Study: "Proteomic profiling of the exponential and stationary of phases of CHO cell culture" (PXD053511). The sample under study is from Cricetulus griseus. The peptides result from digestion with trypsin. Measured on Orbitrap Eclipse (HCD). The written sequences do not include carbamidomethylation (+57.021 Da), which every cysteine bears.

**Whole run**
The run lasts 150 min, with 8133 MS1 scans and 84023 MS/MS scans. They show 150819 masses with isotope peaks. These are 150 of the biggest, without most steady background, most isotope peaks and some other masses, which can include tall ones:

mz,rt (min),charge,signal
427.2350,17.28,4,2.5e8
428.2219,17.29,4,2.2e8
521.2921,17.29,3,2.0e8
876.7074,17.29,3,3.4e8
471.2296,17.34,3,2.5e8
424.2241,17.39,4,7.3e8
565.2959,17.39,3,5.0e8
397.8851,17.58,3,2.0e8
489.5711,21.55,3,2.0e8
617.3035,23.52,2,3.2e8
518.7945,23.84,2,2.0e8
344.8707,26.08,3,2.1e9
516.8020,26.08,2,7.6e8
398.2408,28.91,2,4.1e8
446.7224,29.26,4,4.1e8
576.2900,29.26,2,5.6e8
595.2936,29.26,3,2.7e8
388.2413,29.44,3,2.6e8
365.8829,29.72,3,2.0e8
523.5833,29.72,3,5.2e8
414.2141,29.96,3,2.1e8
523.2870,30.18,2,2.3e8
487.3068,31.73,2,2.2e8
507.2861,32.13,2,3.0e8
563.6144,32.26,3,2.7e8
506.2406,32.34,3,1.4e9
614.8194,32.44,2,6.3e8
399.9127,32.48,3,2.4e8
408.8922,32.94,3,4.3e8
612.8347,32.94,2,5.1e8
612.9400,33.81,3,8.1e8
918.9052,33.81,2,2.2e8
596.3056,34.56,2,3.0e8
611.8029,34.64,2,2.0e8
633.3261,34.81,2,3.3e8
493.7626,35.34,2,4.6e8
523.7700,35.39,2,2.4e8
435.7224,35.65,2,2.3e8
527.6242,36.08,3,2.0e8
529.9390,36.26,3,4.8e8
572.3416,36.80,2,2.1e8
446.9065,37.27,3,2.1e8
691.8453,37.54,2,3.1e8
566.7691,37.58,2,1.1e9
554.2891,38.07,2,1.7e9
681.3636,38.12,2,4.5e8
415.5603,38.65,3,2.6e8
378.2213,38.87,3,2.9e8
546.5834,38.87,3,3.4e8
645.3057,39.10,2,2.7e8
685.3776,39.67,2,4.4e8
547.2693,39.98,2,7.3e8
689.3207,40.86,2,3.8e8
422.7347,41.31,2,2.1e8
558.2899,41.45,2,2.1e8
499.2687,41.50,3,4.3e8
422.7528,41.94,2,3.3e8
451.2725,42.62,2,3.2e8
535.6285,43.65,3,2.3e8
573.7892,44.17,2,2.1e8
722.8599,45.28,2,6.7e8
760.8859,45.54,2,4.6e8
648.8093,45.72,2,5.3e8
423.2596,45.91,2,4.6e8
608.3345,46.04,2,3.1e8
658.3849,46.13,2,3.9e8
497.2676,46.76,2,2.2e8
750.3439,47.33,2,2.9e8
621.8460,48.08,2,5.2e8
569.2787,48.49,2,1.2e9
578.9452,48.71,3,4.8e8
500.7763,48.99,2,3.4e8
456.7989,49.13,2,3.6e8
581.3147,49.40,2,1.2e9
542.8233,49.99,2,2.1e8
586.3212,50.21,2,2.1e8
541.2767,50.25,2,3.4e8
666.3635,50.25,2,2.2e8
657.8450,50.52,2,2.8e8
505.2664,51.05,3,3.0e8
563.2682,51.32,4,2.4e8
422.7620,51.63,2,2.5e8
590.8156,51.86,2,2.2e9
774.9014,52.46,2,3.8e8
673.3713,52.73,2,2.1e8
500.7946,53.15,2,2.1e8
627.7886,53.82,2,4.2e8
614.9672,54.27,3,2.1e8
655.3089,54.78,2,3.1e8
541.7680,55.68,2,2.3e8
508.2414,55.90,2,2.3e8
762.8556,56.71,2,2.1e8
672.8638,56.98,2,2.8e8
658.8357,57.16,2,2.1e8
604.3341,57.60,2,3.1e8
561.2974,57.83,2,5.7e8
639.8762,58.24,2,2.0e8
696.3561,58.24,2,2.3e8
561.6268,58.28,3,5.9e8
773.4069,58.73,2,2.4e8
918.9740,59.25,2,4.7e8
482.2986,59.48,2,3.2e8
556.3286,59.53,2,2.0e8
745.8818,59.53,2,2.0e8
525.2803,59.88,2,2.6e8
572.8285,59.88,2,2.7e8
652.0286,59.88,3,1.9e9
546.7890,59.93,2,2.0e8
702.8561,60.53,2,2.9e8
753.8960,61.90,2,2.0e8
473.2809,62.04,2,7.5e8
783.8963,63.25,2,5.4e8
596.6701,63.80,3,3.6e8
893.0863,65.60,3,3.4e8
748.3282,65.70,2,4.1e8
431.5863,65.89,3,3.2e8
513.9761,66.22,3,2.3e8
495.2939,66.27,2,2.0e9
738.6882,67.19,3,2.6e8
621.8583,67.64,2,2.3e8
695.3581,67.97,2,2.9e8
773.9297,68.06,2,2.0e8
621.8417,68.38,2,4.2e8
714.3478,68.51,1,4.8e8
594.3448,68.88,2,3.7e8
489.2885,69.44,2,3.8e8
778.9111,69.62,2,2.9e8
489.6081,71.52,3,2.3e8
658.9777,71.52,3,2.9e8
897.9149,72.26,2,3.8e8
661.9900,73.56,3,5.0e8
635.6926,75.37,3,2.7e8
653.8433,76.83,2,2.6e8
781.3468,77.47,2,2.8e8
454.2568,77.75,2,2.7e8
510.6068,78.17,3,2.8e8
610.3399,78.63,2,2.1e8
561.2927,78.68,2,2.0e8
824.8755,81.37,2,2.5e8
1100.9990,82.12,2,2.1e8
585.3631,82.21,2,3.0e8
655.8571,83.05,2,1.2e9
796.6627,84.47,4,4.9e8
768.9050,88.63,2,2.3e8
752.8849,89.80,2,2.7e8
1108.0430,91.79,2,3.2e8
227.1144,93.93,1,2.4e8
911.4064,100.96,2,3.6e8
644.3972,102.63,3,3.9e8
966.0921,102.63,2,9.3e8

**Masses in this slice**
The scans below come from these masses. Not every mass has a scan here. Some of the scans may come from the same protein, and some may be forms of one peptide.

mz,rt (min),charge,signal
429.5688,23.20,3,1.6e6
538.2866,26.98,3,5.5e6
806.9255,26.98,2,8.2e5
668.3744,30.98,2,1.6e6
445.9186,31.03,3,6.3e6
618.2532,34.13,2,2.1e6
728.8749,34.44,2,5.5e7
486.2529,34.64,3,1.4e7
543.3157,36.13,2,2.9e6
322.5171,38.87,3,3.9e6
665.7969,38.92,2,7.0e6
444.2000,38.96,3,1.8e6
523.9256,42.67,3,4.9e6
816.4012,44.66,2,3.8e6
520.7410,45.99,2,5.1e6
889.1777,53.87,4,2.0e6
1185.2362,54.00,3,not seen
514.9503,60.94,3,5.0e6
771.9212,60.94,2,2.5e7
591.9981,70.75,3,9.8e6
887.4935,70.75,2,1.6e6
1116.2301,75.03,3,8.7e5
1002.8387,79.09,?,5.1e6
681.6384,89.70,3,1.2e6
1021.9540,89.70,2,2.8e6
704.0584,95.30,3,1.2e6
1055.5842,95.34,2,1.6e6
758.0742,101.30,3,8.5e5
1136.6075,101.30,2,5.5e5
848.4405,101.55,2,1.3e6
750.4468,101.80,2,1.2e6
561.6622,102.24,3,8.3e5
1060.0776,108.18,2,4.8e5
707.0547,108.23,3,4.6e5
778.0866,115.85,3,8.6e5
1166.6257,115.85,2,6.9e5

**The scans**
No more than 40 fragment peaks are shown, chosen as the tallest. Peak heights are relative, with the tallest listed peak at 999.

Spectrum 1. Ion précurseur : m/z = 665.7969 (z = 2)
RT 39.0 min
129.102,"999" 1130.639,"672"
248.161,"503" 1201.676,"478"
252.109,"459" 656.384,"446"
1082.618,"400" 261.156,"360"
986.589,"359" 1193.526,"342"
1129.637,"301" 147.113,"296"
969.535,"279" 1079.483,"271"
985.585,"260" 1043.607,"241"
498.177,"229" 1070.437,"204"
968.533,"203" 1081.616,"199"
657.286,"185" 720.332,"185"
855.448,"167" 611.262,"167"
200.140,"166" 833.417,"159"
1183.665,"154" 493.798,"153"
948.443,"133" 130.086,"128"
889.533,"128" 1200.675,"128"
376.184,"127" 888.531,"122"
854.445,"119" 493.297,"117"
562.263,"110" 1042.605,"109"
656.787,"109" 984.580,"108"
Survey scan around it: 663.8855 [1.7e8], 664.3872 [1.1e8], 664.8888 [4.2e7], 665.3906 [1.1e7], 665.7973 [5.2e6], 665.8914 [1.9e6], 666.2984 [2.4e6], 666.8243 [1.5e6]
Proposed peptide: HNMDIGTWDNK
Est. probability: 0.99
Other contenders: none close
Protein: YTH domain-containing family protein (Ythdf1, A0A8C2QJ66)
Fragment matches: y1 at 147.113, y2 at 261.156, y3 at 376.184, y4 at 562.263, y6 at 720.332, y7 at 833.417, y8 at 948.443, y9 at 1079.483, y10 at 1193.526, b2 at 252.109, b4 at 498.177, b5 at 611.262, b9 at 1070.437, y1-18 at 129.102, y1-17 at 130.086, p-18^2+ at 656.787, p-17^2+ at 657.286

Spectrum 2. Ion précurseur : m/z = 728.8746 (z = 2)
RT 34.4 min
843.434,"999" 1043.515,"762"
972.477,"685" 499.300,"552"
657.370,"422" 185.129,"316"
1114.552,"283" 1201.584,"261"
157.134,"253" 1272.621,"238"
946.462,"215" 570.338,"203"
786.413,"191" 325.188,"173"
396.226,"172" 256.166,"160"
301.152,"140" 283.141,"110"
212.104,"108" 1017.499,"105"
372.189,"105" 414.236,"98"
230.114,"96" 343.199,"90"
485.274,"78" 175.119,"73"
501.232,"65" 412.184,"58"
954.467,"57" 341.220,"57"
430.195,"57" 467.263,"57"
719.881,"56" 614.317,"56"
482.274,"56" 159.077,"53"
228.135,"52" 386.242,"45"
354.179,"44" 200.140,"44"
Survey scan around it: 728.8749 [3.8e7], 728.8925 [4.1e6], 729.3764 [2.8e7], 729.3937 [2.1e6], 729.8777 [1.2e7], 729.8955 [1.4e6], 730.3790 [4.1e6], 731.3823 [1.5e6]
Proposed peptide: AIASAAEGESAPQVR
Est. probability: 0.99
Other contenders: none close
Protein: Apoptosis-inducing factor 1, mitochondrial (H671_xg19977, A0A061HZ30)
Fragment matches: y1 at 175.119, y4 at 499.300, y5 at 570.338, y6 at 657.370, y7 at 786.413, y8 at 843.434, y9 at 972.477, y10 at 1043.515, y11 at 1114.552, y12 at 1201.584, y13 at 1272.621, b2 at 185.129, b3 at 256.166, b4 at 343.199, b5 at 414.236, b6 at 485.274, b7 at 614.317, y4-17 at 482.274, y9-18 at 954.467, b4-18 at 325.188, b5-18 at 396.226, b6-18 at 467.263, a2 at 157.134, a5 at 386.242, int. AS at 159.077, int. QV-28 at 200.140, int. ASA-18 at 212.104, int. QV at 228.135, int. ASA at 230.114, int. ASAA at 301.152

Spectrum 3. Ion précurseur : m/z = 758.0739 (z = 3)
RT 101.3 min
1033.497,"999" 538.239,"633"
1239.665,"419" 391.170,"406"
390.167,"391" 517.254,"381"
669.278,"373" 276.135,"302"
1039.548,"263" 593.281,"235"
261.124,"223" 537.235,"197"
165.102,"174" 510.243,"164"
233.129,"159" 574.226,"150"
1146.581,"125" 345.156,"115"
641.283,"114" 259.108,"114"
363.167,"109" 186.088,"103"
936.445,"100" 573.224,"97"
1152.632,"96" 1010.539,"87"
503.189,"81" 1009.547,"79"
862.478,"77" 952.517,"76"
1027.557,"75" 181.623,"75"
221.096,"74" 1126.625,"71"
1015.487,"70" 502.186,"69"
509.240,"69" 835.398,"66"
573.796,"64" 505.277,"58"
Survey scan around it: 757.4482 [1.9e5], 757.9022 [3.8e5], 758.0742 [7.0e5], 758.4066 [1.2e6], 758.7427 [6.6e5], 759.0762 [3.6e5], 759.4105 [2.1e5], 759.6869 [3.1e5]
Proposed peptide: ANNPGIVLTFVLPTEQSCLAK
Est. probability: 0.90
Other contenders: none close
Protein: Probable ATP-dependent RNA helicase DDX56 (Ddx56, G3HMB1)
Fragment matches: y7 at 835.398, y8 at 936.445, y9 at 1033.497, y9^2+ at 517.254, y10 at 1146.581, y10^2+ at 573.796, b2 at 186.088, b10 at 1027.557, b11 at 1126.625, y9-18 at 1015.487, b9-18 at 862.478, b10-18 at 1009.547, b10-17 at 1010.539, int. CLA at 345.156
Further peaks fit a co-eluting peptide: FQSISTEFLALMK, 2+, precursor 757.90. Ions: b2 at 276.135, b3 at 363.167, y8 at 952.517, y9 at 1039.548, y10 at 1152.632, y11 at 1239.665

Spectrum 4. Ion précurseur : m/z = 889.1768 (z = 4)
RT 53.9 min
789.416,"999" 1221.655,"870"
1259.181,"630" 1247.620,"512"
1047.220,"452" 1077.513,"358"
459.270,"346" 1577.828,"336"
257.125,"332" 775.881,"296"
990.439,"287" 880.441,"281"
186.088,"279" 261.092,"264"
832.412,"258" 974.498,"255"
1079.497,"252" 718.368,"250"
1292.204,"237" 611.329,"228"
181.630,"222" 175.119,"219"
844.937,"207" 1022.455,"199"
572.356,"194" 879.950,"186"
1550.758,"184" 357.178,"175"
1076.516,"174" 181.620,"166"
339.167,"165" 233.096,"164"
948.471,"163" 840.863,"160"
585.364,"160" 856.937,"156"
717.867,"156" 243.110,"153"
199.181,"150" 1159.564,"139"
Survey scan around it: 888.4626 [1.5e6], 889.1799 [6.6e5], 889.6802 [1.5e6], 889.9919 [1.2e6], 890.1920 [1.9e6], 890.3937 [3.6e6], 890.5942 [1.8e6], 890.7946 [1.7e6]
Proposed peptide: NAAFGQSGVANSDSNSVGNAQPTSAPSVESHPVLEK
Est. probability: 0.60
Other contenders: none close
Protein: YTH domain-containing family protein (Ythdf1, A0A8C2QJ66), if the peptide is right
Fragment matches: y5 at 585.364, y11 at 1221.655, y11^2+ at 611.329, y15 at 1577.828, y15^2+ at 789.416, y19^2+ at 974.498, b2 at 186.088, b3 at 257.125, y16-17^2+ at 844.937, y23-17^2+ at 1159.564, int. GNA at 243.110, int. PTSA at 357.178

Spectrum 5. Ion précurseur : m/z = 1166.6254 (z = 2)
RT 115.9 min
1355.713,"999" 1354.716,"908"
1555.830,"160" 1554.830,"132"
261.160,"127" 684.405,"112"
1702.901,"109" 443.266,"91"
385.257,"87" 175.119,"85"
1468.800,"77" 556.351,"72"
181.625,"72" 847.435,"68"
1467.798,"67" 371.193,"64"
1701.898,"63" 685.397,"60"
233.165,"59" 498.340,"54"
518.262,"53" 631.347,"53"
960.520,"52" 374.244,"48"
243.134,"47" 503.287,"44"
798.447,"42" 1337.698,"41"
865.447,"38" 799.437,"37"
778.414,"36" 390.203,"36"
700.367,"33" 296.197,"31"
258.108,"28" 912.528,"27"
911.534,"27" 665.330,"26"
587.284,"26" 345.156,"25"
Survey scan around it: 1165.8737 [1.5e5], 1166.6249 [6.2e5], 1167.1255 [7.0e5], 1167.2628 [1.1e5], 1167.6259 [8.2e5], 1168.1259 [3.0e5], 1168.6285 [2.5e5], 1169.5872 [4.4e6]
Proposed peptide: LFLEQFSIPSCVLNGELPLR
Est. probability: 0.99
Other contenders: none close
Protein: Probable ATP-dependent RNA helicase DDX56 (Ddx56, G3HMB1)
Fragment matches: y1 at 175.119, y3 at 385.257, y4 at 498.340, y6 at 684.405, y7 at 798.447, y8 at 911.534, y12 at 1354.716, y13 at 1467.798, y14 at 1554.830, y15 at 1701.898, b2 at 261.160, b3 at 374.244, b4 at 503.287, b5 at 631.347, b6 at 778.414, b7 at 865.447, y12-17 at 1337.698, b7-18 at 847.435, b8-18 at 960.520, a2 at 233.165, int. LE at 243.134, int. EQ at 258.108, int. LEQ at 371.193, int. FLE at 390.203, int. FLEQ at 518.262, y12 iso1 at 1355.713, y13 iso1 at 1468.800, y14 iso1 at 1555.830, y15 iso1 at 1702.901

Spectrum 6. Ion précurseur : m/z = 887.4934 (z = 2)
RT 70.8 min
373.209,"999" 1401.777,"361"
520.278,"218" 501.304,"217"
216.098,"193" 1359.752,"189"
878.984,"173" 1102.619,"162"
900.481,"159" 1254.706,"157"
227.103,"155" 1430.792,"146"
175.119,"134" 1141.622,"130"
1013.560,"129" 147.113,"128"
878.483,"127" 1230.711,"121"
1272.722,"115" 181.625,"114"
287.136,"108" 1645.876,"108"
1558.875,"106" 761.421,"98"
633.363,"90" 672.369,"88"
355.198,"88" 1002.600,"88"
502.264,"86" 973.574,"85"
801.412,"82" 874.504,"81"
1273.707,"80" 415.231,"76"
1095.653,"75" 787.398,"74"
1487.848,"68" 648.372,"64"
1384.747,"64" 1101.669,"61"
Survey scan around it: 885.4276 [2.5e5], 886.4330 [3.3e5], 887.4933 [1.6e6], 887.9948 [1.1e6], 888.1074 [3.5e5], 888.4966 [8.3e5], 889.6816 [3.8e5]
Proposed peptide: KSQASGIEVIQLFPEK
Est. probability: 0.99
Other contenders: none close
Protein: Apoptosis-inducing factor 1, mitochondrial (H671_xg19977, A0A061HZ30)
Fragment matches: y1 at 147.113, y3 at 373.209, y4 at 520.278, y5 at 633.363, y6 at 761.421, y7 at 874.504, y8 at 973.574, y9 at 1102.619, y11 at 1272.722, y12 at 1359.752, y13 at 1430.792, y15 at 1645.876, b4 at 415.231, b5 at 502.264, b7 at 672.369, b8 at 801.412, b9 at 900.481, b10 at 1013.560, b11 at 1141.622, b12 at 1254.706, b13 at 1401.777, y3-18 at 355.198, b13-17 at 1384.747, p-18^2+ at 878.483, p-17^2+ at 878.984, int. SQ at 216.098, int. PE at 227.103, int. SQA at 287.136

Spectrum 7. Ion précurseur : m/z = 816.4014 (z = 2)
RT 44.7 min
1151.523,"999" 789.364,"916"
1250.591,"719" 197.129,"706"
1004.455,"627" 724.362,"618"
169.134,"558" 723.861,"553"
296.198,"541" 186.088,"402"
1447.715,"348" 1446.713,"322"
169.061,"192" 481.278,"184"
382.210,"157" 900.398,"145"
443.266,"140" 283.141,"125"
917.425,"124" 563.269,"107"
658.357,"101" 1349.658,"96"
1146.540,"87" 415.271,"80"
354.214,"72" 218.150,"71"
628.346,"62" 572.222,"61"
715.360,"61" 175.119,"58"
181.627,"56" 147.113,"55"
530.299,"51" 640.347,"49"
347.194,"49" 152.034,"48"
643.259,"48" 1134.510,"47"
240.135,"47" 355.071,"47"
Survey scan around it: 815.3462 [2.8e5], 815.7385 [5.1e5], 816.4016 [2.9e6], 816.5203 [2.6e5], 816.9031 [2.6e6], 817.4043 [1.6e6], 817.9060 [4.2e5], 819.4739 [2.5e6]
Proposed peptide: GQPVVFSQPESEEAK
Est. probability: 0.99
Other contenders: none close
Protein: Iron-sulfur cluster transfer protein NUBPL (LOC100760955, A0A8C2LGH1)
Fragment matches: y1 at 147.113, y2 at 218.150, y3 at 347.194, y5 at 563.269, y7 at 789.364, y8 at 917.425, y9 at 1004.455, y10 at 1151.523, y11 at 1250.591, y12 at 1349.658, y13 at 1446.713, y13^2+ at 723.861, b2 at 186.088, b3 at 283.141, b4 at 382.210, b5 at 481.278, b6 at 628.346, y8-17 at 900.398, b2-17 at 169.061, a4 at 354.214, int. PV-28 at 169.134, int. PV at 197.129, int. PVV at 296.198, int. PVVF at 443.266, int. PVVFS at 530.299, int. PESEE at 572.222, int. PESEEA at 643.259, int. PVVFSQ at 658.357, y13^2+ iso1 at 724.362, y13 iso1 at 1447.715

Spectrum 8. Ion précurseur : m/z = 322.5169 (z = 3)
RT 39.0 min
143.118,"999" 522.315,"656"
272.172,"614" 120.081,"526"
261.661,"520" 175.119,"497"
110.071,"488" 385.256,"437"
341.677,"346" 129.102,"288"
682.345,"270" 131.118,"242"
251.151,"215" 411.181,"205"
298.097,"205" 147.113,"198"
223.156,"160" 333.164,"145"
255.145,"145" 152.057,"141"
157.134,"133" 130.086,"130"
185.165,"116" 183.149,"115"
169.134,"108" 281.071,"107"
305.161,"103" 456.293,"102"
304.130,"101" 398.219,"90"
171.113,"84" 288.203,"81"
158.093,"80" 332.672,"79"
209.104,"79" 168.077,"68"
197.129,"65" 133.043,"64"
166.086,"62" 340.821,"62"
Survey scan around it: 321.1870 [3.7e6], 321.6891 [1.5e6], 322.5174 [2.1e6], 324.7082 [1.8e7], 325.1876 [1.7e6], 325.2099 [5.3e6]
Proposed peptide: GLLCHLPR
Est. probability: 0.99
Other contenders: none close
Protein: Probable ATP-dependent RNA helicase DDX56 (Ddx56, G3HMB1)
Fragment matches: y1 at 175.119, y2 at 272.172, y3 at 385.256, y4 at 522.315, y4^2+ at 261.661, y5 at 682.345, y5^2+ at 341.677, y6^2+ at 398.219, b2 at 171.113, y1-17 at 158.093, y2-17 at 255.145, y5-17^2+ at 333.164, a2 at 143.118, int. HL-28 at 223.156, int. HL at 251.151, int. CH at 298.097, int. LCH at 411.181, H immonium at 110.071, C(cam) immonium at 133.043

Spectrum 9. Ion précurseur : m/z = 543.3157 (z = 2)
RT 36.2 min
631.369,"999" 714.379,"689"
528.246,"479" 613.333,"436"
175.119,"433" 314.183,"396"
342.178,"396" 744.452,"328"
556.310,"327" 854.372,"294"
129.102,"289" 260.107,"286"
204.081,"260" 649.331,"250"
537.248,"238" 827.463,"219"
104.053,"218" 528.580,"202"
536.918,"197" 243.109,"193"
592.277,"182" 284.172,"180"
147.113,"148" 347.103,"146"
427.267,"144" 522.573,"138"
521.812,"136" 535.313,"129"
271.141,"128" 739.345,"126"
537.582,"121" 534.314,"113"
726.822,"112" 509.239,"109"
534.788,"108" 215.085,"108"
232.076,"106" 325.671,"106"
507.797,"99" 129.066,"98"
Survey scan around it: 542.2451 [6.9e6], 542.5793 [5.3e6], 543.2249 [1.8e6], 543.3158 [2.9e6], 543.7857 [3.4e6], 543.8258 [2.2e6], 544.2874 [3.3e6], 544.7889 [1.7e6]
Proposed peptide: ANGLVLPHHK
Est. probability: 0.75
Other contenders: ANGVLLPHHK (0.20)
The peaks leave doubt about the order of one residue pair.
Protein: Kinase non-catalytic C-lobe domain-containing protein 1 (Kndc1, A0A9J7JLZ2), if the peptide is right
Fragment matches, taking the likeliest candidate: y1 at 147.113, y2 at 284.172, y5 at 631.369, y9^2+ at 507.797, b3 at 243.109, y1-18 at 129.102, p-18^2+ at 534.314
Further peaks fit a co-eluting peptide: GAMLTGPPGTGK, 2+, precursor 543.79. Ions: b2 at 129.066, b3 at 260.107, y6 at 556.310, y7 at 613.333, y8 at 714.379, y9 at 827.463

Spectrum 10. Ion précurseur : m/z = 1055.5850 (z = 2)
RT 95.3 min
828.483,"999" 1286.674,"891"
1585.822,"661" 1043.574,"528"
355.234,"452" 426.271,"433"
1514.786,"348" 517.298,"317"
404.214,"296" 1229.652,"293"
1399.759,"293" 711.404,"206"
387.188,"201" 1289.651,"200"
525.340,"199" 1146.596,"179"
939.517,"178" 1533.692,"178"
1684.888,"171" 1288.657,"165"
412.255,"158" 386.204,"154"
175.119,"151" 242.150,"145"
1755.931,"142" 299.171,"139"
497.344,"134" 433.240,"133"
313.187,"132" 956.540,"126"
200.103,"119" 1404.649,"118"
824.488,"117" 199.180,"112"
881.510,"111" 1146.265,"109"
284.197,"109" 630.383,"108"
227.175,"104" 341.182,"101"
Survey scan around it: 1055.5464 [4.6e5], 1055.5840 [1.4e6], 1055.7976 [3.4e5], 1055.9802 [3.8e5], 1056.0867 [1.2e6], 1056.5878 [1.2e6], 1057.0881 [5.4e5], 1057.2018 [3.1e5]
Proposed peptide: LLQAVADLGWSQPTLIQEK
Est. probability: 0.99
Other contenders: none close
Protein: Probable ATP-dependent RNA helicase DDX56 (Ddx56, G3HMB1)
Fragment matches: y3 at 404.214, y4 at 517.298, y5 at 630.383, y7 at 828.483, y8 at 956.540, y9 at 1043.574, y10 at 1229.652, y11 at 1286.674, y12 at 1399.759, y13 at 1514.786, y14 at 1585.822, y15 at 1684.888, y16 at 1755.931, b2 at 227.175, b3 at 355.234, b4 at 426.271, b5 at 525.340, b7 at 711.404, b8 at 824.488, b9 at 881.510, y3-18 at 386.204, y3-17 at 387.188, y8-17 at 939.517, a2 at 199.180, a5 at 497.344, int. QA at 200.103, int. LQ at 242.150, int. QAV at 299.171, int. LQA at 313.187, int. LQAV at 412.255

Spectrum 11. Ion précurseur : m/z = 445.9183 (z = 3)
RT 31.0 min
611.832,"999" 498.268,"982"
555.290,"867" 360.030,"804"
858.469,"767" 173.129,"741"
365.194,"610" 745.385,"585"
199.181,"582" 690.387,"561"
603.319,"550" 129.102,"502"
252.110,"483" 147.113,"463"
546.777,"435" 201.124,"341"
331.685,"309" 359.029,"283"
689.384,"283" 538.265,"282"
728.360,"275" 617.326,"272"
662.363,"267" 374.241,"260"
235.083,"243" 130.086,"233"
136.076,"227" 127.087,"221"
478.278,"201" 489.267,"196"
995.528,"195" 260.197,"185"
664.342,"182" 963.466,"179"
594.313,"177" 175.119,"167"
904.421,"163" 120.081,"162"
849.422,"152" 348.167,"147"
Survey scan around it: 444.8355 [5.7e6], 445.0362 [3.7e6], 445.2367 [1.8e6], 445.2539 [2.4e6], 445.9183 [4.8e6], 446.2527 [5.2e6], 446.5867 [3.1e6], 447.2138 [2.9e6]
Proposed peptide: ILNHLQQDNLK
Est. probability: 0.99
Other contenders: none close
Protein: Probable ATP-dependent RNA helicase DDX56 (Ddx56, G3HMB1)
Fragment matches: y1 at 147.113, y2 at 260.197, y3 at 374.241, y4 at 489.267, y5 at 617.326, y6 at 745.385, y7 at 858.469, y8 at 995.528, y8^2+ at 498.268, y9^2+ at 555.290, y10^2+ at 611.832, b4 at 478.278, y1-18 at 129.102, y1-17 at 130.086, y6-17 at 728.360, y9-17^2+ at 546.777, y10-17^2+ at 603.319, a2 at 199.181, int. NH at 252.110, int. LNH at 365.194

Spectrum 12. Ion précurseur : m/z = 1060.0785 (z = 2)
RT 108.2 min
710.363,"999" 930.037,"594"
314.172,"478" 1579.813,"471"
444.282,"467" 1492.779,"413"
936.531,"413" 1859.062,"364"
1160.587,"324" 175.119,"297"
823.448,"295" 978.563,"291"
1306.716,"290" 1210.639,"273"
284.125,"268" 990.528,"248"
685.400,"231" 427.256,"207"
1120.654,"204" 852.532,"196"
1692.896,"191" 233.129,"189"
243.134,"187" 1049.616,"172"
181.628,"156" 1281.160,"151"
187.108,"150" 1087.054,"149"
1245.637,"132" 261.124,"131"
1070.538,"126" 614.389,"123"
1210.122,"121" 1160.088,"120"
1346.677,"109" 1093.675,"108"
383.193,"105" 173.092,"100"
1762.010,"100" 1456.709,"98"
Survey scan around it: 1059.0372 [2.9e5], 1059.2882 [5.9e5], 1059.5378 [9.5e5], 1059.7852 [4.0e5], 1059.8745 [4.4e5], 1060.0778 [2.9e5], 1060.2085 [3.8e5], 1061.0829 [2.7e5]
Proposed peptide: IEALLSGEGEAILLPYQFR
Est. probability: 0.99
Other contenders: none close
Protein: Probable ATP-dependent RNA helicase DDX56 (Ddx56, G3HMB1)
Fragment matches: y1 at 175.119, y5 at 710.363, y6 at 823.448, y7 at 936.531, y8 at 1049.616, y9 at 1120.654, y11 at 1306.716, y13 at 1492.779, y14 at 1579.813, y15 at 1692.896, b2 at 243.134, b3 at 314.172, b4 at 427.256, b11 at 1070.538
Further peaks fit a co-eluting peptide: YPPPTELLDLQPLPVSALR, 2+, precursor 1060.10. Ions: b2 at 261.124, y8 at 852.532, y10 at 1093.675, y16 at 1762.010, y17 at 1859.062

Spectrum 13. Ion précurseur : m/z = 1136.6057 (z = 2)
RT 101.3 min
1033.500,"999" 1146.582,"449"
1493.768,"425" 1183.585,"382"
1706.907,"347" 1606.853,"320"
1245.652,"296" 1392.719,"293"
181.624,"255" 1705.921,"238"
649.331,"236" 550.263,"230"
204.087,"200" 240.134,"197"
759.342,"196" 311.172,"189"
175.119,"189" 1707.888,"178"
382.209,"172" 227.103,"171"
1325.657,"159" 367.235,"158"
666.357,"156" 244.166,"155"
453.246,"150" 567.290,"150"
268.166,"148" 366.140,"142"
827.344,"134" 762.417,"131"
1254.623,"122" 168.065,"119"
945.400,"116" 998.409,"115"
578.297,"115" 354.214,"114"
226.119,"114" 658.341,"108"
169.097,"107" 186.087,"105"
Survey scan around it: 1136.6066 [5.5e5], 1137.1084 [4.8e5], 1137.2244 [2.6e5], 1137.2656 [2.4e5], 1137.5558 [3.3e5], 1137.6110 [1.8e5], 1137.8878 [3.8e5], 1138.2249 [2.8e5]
The same neutral mass as scan 3, in a different charge state and at about the same time. The peaks in common include that scan's b2, y9 and y10.
Proposed peptide: ANNPGIVLTFVLPTEQSCLAK
Est. probability: 0.90
Other contenders: none close
Protein: Probable ATP-dependent RNA helicase DDX56 (Ddx56, G3HMB1)
Fragment matches: y5 at 578.297, y9 at 1033.500, y10 at 1146.582, y11 at 1245.652, y12 at 1392.719, y13 at 1493.768, y14 at 1606.853, y15 at 1705.921, b2 at 186.087, b6 at 567.290, b7 at 666.357, b6-17 at 550.263, b7-17 at 649.331, b8-17 at 762.417, int. PGI at 268.166, int. PGIV at 367.235, int. NPGI at 382.209

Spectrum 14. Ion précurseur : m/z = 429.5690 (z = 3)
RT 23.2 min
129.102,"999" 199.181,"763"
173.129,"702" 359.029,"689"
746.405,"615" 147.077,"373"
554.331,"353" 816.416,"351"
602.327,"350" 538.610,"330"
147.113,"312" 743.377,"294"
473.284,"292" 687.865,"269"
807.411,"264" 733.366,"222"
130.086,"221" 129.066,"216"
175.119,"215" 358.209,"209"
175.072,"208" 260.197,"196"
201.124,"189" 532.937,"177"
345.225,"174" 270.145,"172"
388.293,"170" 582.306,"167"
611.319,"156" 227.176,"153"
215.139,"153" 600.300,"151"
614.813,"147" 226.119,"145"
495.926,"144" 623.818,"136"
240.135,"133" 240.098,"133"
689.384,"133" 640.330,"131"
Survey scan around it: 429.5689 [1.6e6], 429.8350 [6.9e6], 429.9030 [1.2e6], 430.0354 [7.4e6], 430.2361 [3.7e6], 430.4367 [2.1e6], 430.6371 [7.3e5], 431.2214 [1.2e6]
Proposed peptide: KATGPVMEQAVR
Est. probability: 0.99
Other contenders: none close
Protein: Probable ATP-dependent RNA helicase DDX56 (Ddx56, G3HMB1)
Fragment matches: y1 at 175.119, y3 at 345.225, y4 at 473.284, y5 at 602.327, y6 at 733.366, b4 at 358.209, b6 at 554.331

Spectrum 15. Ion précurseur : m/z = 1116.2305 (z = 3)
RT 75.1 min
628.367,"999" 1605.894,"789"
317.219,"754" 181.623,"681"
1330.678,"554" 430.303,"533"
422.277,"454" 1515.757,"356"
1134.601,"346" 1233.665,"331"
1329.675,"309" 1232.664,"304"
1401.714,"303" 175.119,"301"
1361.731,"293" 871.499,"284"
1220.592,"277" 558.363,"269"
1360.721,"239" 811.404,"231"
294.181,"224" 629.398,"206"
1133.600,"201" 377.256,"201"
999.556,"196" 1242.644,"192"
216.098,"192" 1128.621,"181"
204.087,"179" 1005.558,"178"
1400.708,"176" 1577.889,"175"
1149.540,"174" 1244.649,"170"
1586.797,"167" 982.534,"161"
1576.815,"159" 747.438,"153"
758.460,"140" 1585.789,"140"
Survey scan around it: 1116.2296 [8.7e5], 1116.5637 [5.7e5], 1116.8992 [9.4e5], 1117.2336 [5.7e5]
Proposed peptide: KPPVPLDWAEVQSQGEANASDQQNQAQLGLK
Est. probability: 0.99
Other contenders: none close
Protein: SUMO-activating enzyme subunit 2 (I79_014638, G3HUM5)
Fragment matches: y3 at 317.219, y4 at 430.303, y5 at 558.363, y6 at 629.398, y8 at 871.499, y9 at 999.556, y11 at 1242.644, y12 at 1329.675, y13 at 1400.708, y15 at 1585.789, b4 at 422.277, b7 at 747.438, b10 at 1133.600, b11 at 1232.664, b12 at 1360.721, y9-17 at 982.534, int. QS at 216.098, int. PPV at 294.181, b11 iso1 at 1233.665, b12 iso1 at 1361.731, y15 iso1 at 1586.797

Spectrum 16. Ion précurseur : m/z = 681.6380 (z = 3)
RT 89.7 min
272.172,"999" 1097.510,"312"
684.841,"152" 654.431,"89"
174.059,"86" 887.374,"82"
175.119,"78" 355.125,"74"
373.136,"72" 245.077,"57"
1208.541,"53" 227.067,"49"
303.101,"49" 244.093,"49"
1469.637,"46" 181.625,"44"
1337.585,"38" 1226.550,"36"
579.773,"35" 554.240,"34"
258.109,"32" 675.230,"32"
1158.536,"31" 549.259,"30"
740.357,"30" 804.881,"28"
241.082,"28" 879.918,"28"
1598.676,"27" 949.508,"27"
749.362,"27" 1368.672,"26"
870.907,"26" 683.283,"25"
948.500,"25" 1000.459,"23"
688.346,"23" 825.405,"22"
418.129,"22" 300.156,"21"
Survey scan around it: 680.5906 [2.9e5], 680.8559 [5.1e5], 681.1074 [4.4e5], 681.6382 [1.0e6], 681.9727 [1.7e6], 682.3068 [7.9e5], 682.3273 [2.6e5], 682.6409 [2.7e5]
Proposed peptide: [Acetyl]-MEDQEPLGFEHMGLDPR
Est. probability: 0.99
Other contenders: none close
Protein: Probable ATP-dependent RNA helicase DDX56 (Ddx56, G3HMB1)
Fragment matches: y1 at 175.119, y2 at 272.172, y6 at 688.346, y7 at 825.405, y10 at 1158.536, y10^2+ at 579.773, y12 at 1368.672, y12^2+ at 684.841, y13^2+ at 749.362, y15^2+ at 870.907, b1 at 174.059, b2 at 303.101, b3 at 418.129, b5 at 675.230, y13-18^2+ at 740.357, y14-17^2+ at 804.881, int. ED-18 at 227.067, int. DQ at 244.093, int. ED at 245.077, int. QE at 258.109, int. EDQ-18 at 355.125, int. EDQ at 373.136

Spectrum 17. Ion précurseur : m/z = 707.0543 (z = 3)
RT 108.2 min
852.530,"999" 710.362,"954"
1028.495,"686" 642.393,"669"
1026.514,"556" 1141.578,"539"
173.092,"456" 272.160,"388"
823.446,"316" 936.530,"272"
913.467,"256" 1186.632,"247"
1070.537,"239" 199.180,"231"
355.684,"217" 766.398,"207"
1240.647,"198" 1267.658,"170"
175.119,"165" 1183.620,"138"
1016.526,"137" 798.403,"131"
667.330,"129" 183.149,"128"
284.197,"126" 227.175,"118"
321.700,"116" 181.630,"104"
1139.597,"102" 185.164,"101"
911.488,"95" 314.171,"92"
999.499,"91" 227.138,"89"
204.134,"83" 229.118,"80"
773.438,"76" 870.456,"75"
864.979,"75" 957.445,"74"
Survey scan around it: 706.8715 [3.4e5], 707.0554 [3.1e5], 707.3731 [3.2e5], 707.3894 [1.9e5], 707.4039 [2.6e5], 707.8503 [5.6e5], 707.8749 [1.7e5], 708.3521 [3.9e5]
The same neutral mass as scan 12, at another charge and at about the same time. The peaks in common include that scan's b3, b11, y1, y5, y6 and y7.
Proposed peptide: IEALLSGEGEAILLPYQFR
Est. probability: 0.90
Other contenders: none close
Protein: Probable ATP-dependent RNA helicase DDX56 (Ddx56, G3HMB1)
Fragment matches: y1 at 175.119, y5 at 710.362, y5^2+ at 355.684, y6 at 823.446, y7 at 936.530, b3 at 314.171, b9 at 870.456, b10 at 999.499, b11 at 1070.537, b12 at 1183.620
Further peaks fit a co-eluting peptide: TAVLDFVEDYLK, 2+, precursor 706.87. Ions: b2 at 173.092, b3 at 272.160, y5 at 667.330, y6 at 766.398, y7 at 913.467, y8 at 1028.495, y9 at 1141.578, y10 at 1240.647

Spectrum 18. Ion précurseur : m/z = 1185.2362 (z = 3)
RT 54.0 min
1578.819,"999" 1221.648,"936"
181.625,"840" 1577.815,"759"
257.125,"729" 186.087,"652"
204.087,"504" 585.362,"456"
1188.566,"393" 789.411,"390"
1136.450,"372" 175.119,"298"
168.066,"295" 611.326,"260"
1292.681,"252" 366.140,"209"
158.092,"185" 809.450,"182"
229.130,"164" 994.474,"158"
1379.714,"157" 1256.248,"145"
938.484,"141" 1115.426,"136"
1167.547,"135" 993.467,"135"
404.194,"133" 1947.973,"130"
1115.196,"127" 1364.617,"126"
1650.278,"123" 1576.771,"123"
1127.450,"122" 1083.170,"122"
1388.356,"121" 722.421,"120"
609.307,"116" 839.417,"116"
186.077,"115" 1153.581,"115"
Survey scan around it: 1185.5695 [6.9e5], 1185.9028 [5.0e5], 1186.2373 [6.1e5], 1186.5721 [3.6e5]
Proposed peptide: NAAFGQSGVANSDSNSVGNAQPTSAPSVESHPVLEK
Est. probability: 0.90
Other contenders: none close
Protein: YTH domain-containing family protein (Ythdf1, A0A8C2QJ66)
Fragment matches: y5 at 585.362, y6 at 722.421, y7 at 809.450, y8 at 938.484, y11 at 1221.648, y11^2+ at 611.326, y12 at 1292.681, y13 at 1379.714, y15 at 1577.815, y15^2+ at 789.411, y19 at 1947.973, b2 at 186.087, b3 at 257.125, b4 at 404.194, a2 at 158.092, a3 at 229.130, y15 iso1 at 1578.819

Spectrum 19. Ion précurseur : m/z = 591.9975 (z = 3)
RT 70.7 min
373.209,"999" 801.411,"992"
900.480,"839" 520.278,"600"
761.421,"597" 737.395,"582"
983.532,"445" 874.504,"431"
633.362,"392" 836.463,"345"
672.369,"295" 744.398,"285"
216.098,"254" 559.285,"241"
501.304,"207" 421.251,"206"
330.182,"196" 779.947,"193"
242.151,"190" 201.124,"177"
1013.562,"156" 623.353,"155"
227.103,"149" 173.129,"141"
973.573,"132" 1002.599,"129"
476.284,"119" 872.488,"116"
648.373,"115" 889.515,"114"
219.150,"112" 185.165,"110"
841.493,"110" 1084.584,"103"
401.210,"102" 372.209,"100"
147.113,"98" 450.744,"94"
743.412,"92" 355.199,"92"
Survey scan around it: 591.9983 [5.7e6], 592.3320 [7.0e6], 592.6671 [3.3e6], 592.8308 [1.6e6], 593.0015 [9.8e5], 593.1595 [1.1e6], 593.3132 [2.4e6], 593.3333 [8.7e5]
The same neutral mass as scan 6, in a different charge state and at about the same time. The peaks in common include that scan's b10, y1, y3, y4, y5, y6, y7 and y8.
Proposed peptide: KSQASGIEVIQLFPEK
Est. probability: 0.99
Other contenders: none close
Protein: Apoptosis-inducing factor 1, mitochondrial (H671_xg19977, A0A061HZ30)
Fragment matches: y1 at 147.113, y3 at 373.209, y4 at 520.278, y5 at 633.362, y6 at 761.421, y7 at 874.504, y8 at 973.573, b6 at 559.285, b7 at 672.369, b8 at 801.411, b8^2+ at 401.210, b9 at 900.480, b9^2+ at 450.744, b10 at 1013.562, y3-18 at 355.199, y6-18 at 743.412, y6-17 at 744.398, y6-18^2+ at 372.209, a9 at 872.488, int. SQ at 216.098, int. PE at 227.103, int. IQ at 242.151

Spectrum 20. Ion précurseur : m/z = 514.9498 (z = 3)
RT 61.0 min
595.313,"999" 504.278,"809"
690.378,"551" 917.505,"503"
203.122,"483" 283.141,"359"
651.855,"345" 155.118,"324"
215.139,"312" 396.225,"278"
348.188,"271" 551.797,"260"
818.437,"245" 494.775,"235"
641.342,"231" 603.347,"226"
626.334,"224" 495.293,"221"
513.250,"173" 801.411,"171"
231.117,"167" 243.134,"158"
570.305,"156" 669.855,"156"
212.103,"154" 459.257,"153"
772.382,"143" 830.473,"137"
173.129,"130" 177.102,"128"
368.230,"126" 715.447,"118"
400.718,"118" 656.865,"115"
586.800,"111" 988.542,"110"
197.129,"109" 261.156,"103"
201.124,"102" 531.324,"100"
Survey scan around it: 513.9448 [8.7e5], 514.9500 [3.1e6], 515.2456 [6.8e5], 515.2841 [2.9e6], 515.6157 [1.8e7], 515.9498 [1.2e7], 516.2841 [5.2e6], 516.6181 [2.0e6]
Proposed peptide: VMPNAIVQSVGVSGGK
Est. probability: 0.99
Other contenders: none close
Protein: Apoptosis-inducing factor 1, mitochondrial (H671_xg19977, A0A061HZ30)
Fragment matches: y3 at 261.156, y4 at 348.188, y6 at 504.278, y7 at 603.347, y8 at 690.378, y9 at 818.437, y10 at 917.505, y10^2+ at 459.257, y14^2+ at 656.865, b2 at 231.117, b5 at 513.250, b6 at 626.334, y9-17 at 801.411, y9-18^2+ at 400.718, a2 at 203.122, int. PN at 212.103, int. PNA at 283.141, int. PNAI at 396.225, int. PNAIV at 495.293

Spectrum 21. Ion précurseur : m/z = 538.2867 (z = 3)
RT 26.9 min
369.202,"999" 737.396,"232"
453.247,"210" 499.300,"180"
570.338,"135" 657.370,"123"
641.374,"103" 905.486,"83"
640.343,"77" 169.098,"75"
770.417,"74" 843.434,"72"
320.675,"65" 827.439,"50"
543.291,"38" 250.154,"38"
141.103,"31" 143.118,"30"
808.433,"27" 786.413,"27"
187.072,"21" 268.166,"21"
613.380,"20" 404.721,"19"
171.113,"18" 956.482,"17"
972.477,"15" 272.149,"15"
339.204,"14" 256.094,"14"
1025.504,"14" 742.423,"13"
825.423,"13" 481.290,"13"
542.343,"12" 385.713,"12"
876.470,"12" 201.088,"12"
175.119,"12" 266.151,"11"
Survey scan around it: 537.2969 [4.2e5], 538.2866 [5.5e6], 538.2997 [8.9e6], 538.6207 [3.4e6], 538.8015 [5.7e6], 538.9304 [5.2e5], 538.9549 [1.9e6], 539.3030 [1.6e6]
Against scan 2, this peptide measures about 156.10 Da heavier. Recurring here: scan 2's y1, y6, y7, y8 and y9. Moved by the same mass: that scan's b4 to 499.300 (b5 here), b5 to 570.338 (b6 here), b6 to 641.374 (b7 here), b7 to 770.417 (b8 here).
Proposed peptide: RAIASAAEGESAPQVR
Est. probability: 0.90
Other contenders: none close
Protein: Apoptosis-inducing factor 1, mitochondrial (H671_xg19977, A0A061HZ30)
Fragment matches: y1 at 175.119, y6 at 657.370, y7 at 786.413, y8 at 843.434, y9 at 972.477, b5 at 499.300, b5^2+ at 250.154, b6 at 570.338, b7 at 641.374, b8 at 770.417, b8^2+ at 385.713, b9 at 827.439, b10 at 956.482, y6-17 at 640.343, y6-17^2+ at 320.675, y8-18 at 825.423, b5-18 at 481.290, b11-18 at 1025.504, a6 at 542.343, a7 at 613.380, a8 at 742.423

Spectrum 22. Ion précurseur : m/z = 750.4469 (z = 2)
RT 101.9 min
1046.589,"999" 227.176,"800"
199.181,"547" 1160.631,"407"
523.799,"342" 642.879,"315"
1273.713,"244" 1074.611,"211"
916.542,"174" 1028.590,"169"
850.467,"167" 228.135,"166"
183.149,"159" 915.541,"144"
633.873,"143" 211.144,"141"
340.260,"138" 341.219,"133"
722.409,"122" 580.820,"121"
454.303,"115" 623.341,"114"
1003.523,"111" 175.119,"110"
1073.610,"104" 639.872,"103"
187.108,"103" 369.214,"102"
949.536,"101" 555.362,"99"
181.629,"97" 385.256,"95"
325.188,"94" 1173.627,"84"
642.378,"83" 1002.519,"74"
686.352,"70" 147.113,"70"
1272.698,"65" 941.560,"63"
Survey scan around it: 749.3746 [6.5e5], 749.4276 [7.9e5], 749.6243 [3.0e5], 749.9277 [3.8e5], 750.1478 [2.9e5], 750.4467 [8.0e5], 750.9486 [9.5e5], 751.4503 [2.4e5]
Proposed peptide: ILLNPVQVFDITK
Est. probability: 0.99
Other contenders: none close
Protein: Diacylglycerol kinase (Dgke, A0A3L7GL93)
Fragment matches: y1 at 147.113, y5 at 623.341, y6 at 722.409, y7 at 850.467, y8 at 949.536, y9 at 1046.589, y9^2+ at 523.799, y10 at 1160.631, y10^2+ at 580.820, y11 at 1273.713, b2 at 227.176, b3 at 340.260, b4 at 454.303, a2 at 199.181, int. LN at 228.135, int. LNP at 325.188, int. LLN at 341.219, int. PVQVFD at 686.352

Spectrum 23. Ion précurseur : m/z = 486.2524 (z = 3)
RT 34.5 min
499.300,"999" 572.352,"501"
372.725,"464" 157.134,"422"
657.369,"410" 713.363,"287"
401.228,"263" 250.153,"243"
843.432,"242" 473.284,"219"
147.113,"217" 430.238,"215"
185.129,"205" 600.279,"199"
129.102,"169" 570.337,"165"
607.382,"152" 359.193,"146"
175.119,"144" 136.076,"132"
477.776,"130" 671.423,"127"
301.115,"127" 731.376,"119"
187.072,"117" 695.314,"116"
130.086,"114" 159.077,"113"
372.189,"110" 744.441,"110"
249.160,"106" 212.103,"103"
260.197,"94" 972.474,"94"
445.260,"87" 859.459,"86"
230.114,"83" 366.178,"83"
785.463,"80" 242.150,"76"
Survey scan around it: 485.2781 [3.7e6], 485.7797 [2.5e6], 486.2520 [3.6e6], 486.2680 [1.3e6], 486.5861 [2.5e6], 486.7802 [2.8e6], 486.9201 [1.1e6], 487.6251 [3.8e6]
The same neutral mass as scan 2, at another charge and at about the same time. Shared peaks include scan 2's b2, y1, y4, y5, y6, y8 and y9.
Proposed peptide: AIASAAEGESAPQVR
Est. probability: 0.99
Other contenders: none close
Protein: Apoptosis-inducing factor 1, mitochondrial (H671_xg19977, A0A061HZ30)
Fragment matches: y1 at 175.119, y4 at 499.300, y4^2+ at 250.153, y5 at 570.337, y6 at 657.369, y8 at 843.432, y9 at 972.474, b2 at 185.129, a2 at 157.134, int. ASA-18 at 212.103, int. ASA at 230.114

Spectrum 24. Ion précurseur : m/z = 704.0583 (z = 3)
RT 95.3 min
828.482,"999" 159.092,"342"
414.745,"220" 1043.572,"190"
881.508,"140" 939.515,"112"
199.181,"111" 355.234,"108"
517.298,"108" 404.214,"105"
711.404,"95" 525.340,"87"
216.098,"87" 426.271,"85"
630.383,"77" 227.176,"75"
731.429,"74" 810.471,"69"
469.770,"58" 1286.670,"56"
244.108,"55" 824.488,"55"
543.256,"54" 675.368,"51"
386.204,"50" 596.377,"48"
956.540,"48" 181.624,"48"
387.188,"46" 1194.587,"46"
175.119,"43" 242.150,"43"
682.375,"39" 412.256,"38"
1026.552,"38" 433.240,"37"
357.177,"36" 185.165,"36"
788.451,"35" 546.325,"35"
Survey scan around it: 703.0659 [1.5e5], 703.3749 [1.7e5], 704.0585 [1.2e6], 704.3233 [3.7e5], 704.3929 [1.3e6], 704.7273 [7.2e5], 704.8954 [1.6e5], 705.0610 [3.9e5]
The same neutral mass as scan 10, at another charge and at about the same time. Shared peaks include that scan's b9, y3, y4, y5, y7, y8, y9 and y11.
Proposed peptide: LLQAVADLGWSQPTLIQEK
Est. probability: 0.99
Other contenders: none close
Protein: Probable ATP-dependent RNA helicase DDX56 (Ddx56, G3HMB1)
Fragment matches: y3 at 404.214, y4 at 517.298, y5 at 630.383, y6 at 731.429, y7 at 828.482, y7^2+ at 414.745, y8 at 956.540, y9 at 1043.572, y11 at 1286.670, b2 at 227.176, b3 at 355.234, b4 at 426.271, b5 at 525.340, b6 at 596.377, b7 at 711.404, b8 at 824.488, b9 at 881.508, y3-18 at 386.204, y3-17 at 387.188, y7-18 at 810.471, y8-17 at 939.515, y8-18^2+ at 469.770, y9-17 at 1026.552, a2 at 199.181, int. SQ at 216.098, int. LQ at 242.150, int. GW at 244.108, int. AVAD at 357.177, int. LQAV at 412.256, int. PTLIQE at 682.375, W immonium at 159.092

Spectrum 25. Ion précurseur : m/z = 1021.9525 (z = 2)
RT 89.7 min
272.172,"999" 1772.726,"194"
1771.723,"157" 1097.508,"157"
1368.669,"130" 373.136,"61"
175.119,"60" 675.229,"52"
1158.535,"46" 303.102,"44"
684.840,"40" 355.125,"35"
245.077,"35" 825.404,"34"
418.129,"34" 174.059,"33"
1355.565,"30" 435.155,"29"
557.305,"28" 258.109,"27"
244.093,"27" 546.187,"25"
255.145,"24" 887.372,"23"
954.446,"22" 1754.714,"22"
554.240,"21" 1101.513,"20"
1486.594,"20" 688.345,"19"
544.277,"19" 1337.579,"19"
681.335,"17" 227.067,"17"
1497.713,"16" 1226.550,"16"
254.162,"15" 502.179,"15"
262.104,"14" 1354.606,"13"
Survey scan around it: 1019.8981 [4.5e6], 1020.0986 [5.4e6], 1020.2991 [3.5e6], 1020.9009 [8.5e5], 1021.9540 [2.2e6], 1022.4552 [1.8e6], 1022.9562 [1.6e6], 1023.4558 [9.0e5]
The same neutral mass as scan 16, in a different charge state and at about the same time. Recurring here: that scan's b5, y1, y2, y6, y7, y10, y12 and y12^2+.
Proposed peptide: [Acetyl]-MEDQEPLGFEHMGLDPR
Est. probability: 0.99
Other contenders: none close
Protein: Probable ATP-dependent RNA helicase DDX56 (Ddx56, G3HMB1)
Fragment matches: y1 at 175.119, y2 at 272.172, y5 at 557.305, y6 at 688.345, y7 at 825.404, y8 at 954.446, y9 at 1101.513, y10 at 1158.535, y12 at 1368.669, y12^2+ at 684.840, y13 at 1497.713, b1 at 174.059, b2 at 303.102, b3 at 418.129, b4 at 546.187, b5 at 675.229, b11 at 1355.565, b12 at 1486.594, b15 at 1771.723, y2-18 at 254.162, y2-17 at 255.145, b15-17 at 1754.714, int. ED-18 at 227.067, int. DQ at 244.093, int. ED at 245.077, int. QE at 258.109, int. EDQ-18 at 355.125, int. EDQ at 373.136, int. EDQE at 502.179, int. PLGFE at 544.277, int. PLGFEH at 681.335, b15 iso1 at 1772.726

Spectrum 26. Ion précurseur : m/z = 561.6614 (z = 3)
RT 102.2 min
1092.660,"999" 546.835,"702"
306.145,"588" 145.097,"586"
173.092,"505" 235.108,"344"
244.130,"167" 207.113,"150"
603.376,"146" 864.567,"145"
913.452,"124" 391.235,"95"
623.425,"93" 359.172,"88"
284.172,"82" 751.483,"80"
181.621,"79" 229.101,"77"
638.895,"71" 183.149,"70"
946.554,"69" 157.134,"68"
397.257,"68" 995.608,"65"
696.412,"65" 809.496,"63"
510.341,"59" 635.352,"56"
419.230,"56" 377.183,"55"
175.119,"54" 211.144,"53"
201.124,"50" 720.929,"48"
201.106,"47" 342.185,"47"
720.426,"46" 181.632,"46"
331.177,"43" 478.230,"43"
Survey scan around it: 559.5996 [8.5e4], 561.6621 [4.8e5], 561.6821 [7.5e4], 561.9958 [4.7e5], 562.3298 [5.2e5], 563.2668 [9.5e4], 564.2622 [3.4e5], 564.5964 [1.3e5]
Proposed peptide: TAAYAIPMLQLLLHK
Est. probability: 0.99
Other contenders: none close
Protein: Probable ATP-dependent RNA helicase DDX56 (Ddx56, G3HMB1)
Fragment matches: y2 at 284.172, y3 at 397.257, y4 at 510.341, y5 at 623.425, y6 at 751.483, y7 at 864.567, y8 at 995.608, y9 at 1092.660, y9^2+ at 546.835, y10^2+ at 603.376, y11^2+ at 638.895, y12^2+ at 720.426, b2 at 173.092, b3 at 244.130, b5 at 478.230, a2 at 145.097, int. IP-28 at 183.149, int. PM-28 at 201.106, int. AY-28 at 207.113, int. IP at 211.144, int. PM at 229.101, int. AY at 235.108, int. AAY at 306.145, int. IPM at 342.185, int. AAYA at 377.183, int. AYAI at 419.230, int. PMLQLL at 696.412, y12^2+ iso1 at 720.929

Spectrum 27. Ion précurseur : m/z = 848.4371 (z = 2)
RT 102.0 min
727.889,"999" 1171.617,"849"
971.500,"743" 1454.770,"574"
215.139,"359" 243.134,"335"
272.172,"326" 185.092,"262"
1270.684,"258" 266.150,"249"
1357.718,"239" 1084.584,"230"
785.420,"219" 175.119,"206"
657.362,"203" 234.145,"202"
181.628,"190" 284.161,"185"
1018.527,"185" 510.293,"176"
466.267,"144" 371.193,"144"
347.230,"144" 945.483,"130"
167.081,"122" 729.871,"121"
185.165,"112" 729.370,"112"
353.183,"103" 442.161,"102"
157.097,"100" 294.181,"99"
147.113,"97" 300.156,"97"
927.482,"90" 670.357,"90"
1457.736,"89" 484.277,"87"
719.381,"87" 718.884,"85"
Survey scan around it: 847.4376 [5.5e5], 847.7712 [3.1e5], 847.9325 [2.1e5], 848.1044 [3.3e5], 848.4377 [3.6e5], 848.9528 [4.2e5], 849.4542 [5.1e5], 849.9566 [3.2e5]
Proposed peptide: no peptide assigned
Part of the spectrum fits: IEPSVSLWQFYLSK, 2+, precursor 848.95. Ions: y1 at 147.113, y2 at 234.145, b2 at 243.134, y3 at 347.230, y4 at 510.293, y5 at 657.362, y6 at 785.420, y7 at 971.500, y8 at 1084.584, y9 at 1171.617, y10 at 1270.684, y11 at 1357.718, y12 at 1454.770

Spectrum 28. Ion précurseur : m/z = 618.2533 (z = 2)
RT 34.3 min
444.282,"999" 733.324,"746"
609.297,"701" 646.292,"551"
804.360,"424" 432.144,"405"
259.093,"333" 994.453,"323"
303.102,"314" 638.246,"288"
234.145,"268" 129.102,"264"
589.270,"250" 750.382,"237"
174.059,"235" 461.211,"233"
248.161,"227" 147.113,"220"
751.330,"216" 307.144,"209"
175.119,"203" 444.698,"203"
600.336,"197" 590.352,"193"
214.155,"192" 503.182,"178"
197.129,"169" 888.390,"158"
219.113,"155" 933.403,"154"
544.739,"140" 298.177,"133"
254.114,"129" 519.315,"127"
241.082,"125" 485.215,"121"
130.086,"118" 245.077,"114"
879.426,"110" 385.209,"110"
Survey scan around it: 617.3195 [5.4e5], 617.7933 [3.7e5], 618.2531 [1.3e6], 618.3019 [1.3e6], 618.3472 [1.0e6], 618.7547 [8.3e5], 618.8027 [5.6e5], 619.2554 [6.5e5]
Proposed peptide: [Acetyl]-MEEASGGAGNDR
Est. probability: 0.99
Other contenders: none close
Protein: Vesicle-associated membrane protein 8 (Vamp8, G3HPZ0)
Fragment matches: y1 at 175.119, y4 at 461.211, y6 at 589.270, y7 at 646.292, y8 at 733.324, y9 at 804.360, y10 at 933.403, b1 at 174.059, b2 at 303.102, b3 at 432.144, b4 at 503.182

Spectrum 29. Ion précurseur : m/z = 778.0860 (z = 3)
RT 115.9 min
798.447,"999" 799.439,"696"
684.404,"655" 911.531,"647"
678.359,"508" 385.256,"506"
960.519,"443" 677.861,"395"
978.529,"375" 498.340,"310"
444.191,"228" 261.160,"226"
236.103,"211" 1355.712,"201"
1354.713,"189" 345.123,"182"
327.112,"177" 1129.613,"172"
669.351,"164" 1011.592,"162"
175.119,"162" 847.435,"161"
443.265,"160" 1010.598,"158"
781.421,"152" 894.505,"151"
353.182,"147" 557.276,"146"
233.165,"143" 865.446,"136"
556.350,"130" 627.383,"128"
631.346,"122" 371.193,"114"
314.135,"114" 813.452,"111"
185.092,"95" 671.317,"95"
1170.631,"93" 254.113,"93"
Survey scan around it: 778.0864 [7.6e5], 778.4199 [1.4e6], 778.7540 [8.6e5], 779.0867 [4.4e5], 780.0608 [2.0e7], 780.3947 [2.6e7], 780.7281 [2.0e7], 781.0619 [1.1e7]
Same neutral mass as scan 5, in a different charge state and at about the same time. Shared peaks include that scan's b7, y1, y3, y4, y6, y7, y8 and y12.
Proposed peptide: LFLEQFSIPSCVLNGELPLR
Est. probability: 0.99
Other contenders: none close
Protein: Probable ATP-dependent RNA helicase DDX56 (Ddx56, G3HMB1)
Fragment matches: y1 at 175.119, y3 at 385.256, y4 at 498.340, y5 at 627.383, y6 at 684.404, y7 at 798.447, y8 at 911.531, y9 at 1010.598, y10 at 1170.631, y12 at 1354.713, y12^2+ at 677.861, b2 at 261.160, b5 at 631.346, b7 at 865.446, b8 at 978.529, y7-17 at 781.421, y8-17 at 894.505, y12-17^2+ at 669.351, b7-18 at 847.435, b8-18 at 960.519, a2 at 233.165, int. PS at 185.092, int. PSC-18 at 327.112, int. PSC at 345.123, int. LEQ-18 at 353.182, int. LEQ at 371.193, int. PSCV at 444.191, int. PSCVL at 557.276, int. PSCVLN at 671.317, y12^2+ iso1 at 678.359, y9 iso1 at 1011.592, y12 iso1 at 1355.712

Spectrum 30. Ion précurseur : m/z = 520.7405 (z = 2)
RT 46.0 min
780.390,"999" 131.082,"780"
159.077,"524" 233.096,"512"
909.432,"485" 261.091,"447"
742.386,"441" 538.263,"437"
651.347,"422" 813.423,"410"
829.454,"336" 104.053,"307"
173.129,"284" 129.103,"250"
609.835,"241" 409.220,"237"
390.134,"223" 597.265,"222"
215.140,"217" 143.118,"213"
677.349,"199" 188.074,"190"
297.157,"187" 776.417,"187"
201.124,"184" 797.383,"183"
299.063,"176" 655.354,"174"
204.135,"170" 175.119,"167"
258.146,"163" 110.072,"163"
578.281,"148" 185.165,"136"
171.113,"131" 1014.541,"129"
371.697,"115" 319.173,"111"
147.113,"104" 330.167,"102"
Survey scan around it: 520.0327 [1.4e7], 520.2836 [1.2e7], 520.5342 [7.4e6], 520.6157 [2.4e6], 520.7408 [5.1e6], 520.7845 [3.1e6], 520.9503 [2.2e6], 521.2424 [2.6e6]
Proposed peptide: MEEIESFR
Est. probability: 0.99
Other contenders: none close
Protein: Probable ATP-dependent RNA helicase DDX56 (Ddx56, G3HMB1)
Fragment matches: y1 at 175.119, y3 at 409.220, y4 at 538.263, y5 at 651.347, y6 at 780.390, y7 at 909.432, b2 at 261.091, b3 at 390.134, a2 at 233.096, int. IES at 330.167, M immonium at 104.053
Further peaks fit a co-eluting peptide: SAVADKHELLSLASSNHLGK, 4+, precursor 520.03. Ions: y1 at 147.113, b2 at 159.077, y2 at 204.135, b3 at 258.146, y6 at 655.354, y7 at 742.386, y8 at 813.423

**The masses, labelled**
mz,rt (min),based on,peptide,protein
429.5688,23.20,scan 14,KATGPVMEQAVR,Ddx56
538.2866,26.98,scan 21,RAIASAAEGESAPQVR,"Apoptosis-inducing factor 1, mitochondrial (A0A061HZ30)"
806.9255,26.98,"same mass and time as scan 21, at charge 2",RAIASAAEGESAPQVR,"Apoptosis-inducing factor 1, mitochondrial (A0A061HZ30)"
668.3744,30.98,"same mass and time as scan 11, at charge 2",ILNHLQQDNLK,Ddx56
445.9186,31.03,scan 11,ILNHLQQDNLK,Ddx56
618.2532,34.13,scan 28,[Acetyl]-MEEASGGAGNDR,Vamp8
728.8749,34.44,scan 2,AIASAAEGESAPQVR,"Apoptosis-inducing factor 1, mitochondrial (A0A061HZ30)"
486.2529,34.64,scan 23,AIASAAEGESAPQVR,"Apoptosis-inducing factor 1, mitochondrial (A0A061HZ30)"
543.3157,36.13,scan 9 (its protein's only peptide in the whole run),ANGLVLPHHK (uncertain),"Kndc1, if the peptide is right (rests on one peptide)"
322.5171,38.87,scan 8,GLLCHLPR,Ddx56
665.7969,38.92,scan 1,HNMDIGTWDNK,Ythdf1
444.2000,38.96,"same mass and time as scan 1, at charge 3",HNMDIGTWDNK,Ythdf1
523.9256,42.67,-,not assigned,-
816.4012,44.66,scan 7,GQPVVFSQPESEEAK,Iron-sulfur cluster transfer protein NUBPL (A0A8C2LGH1)
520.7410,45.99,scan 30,MEEIESFR,Ddx56
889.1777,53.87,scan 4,NAAFGQSGVANSDSNSVGNAQPTSAPSVESHPVLEK (uncertain),"Ythdf1, if the peptide is right"
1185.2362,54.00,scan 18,NAAFGQSGVANSDSNSVGNAQPTSAPSVESHPVLEK,Ythdf1
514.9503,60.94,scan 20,VMPNAIVQSVGVSGGK,"Apoptosis-inducing factor 1, mitochondrial (A0A061HZ30)"
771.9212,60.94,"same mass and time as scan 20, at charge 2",VMPNAIVQSVGVSGGK,"Apoptosis-inducing factor 1, mitochondrial (A0A061HZ30)"
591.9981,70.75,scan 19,KSQASGIEVIQLFPEK,"Apoptosis-inducing factor 1, mitochondrial (A0A061HZ30)"
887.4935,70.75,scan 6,KSQASGIEVIQLFPEK,"Apoptosis-inducing factor 1, mitochondrial (A0A061HZ30)"
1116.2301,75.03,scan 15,KPPVPLDWAEVQSQGEANASDQQNQAQLGLK,SUMO-activating enzyme subunit 2 (G3HUM5)
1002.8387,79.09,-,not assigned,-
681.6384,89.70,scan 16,[Acetyl]-MEDQEPLGFEHMGLDPR,Ddx56
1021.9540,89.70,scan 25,[Acetyl]-MEDQEPLGFEHMGLDPR,Ddx56
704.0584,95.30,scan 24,LLQAVADLGWSQPTLIQEK,Ddx56
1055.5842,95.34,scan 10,LLQAVADLGWSQPTLIQEK,Ddx56
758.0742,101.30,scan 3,ANNPGIVLTFVLPTEQSCLAK,Ddx56
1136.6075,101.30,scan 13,ANNPGIVLTFVLPTEQSCLAK,Ddx56
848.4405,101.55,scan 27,not assigned,-
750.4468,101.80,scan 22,ILLNPVQVFDITK,Dgke
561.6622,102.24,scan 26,TAAYAIPMLQLLLHK,Ddx56
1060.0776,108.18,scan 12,IEALLSGEGEAILLPYQFR,Ddx56
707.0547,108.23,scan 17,IEALLSGEGEAILLPYQFR,Ddx56
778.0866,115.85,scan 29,LFLEQFSIPSCVLNGELPLR,Ddx56
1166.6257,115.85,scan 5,LFLEQFSIPSCVLNGELPLR,Ddx56

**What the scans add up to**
- Scans 1 and 18: 2 peptides of YTH domain-containing family protein (Ythdf1, A0A8C2QJ66). These scans cover residues 267-277 and 335-370 of its 580 residues. Scan 4 may belong here too.
- Scans 2, 6, 19, 20, 21 and 23: 4 peptides of Apoptosis-inducing factor 1, mitochondrial (H671_xg19977, A0A061HZ30). These scans cover residues 132-147, 342-357 and 383-398 of its 633 residues.
- Scans 3, 5, 8, 10, 11, 12, 13, 14, 16, 17, 24, 25, 26, 29 and 30: 10 peptides of Probable ATP-dependent RNA helicase DDX56 (Ddx56, G3HMB1). These scans cover residues 1-36, 58-84, 145-155, 182-189, 276-295 and 379-426 of its 545 residues.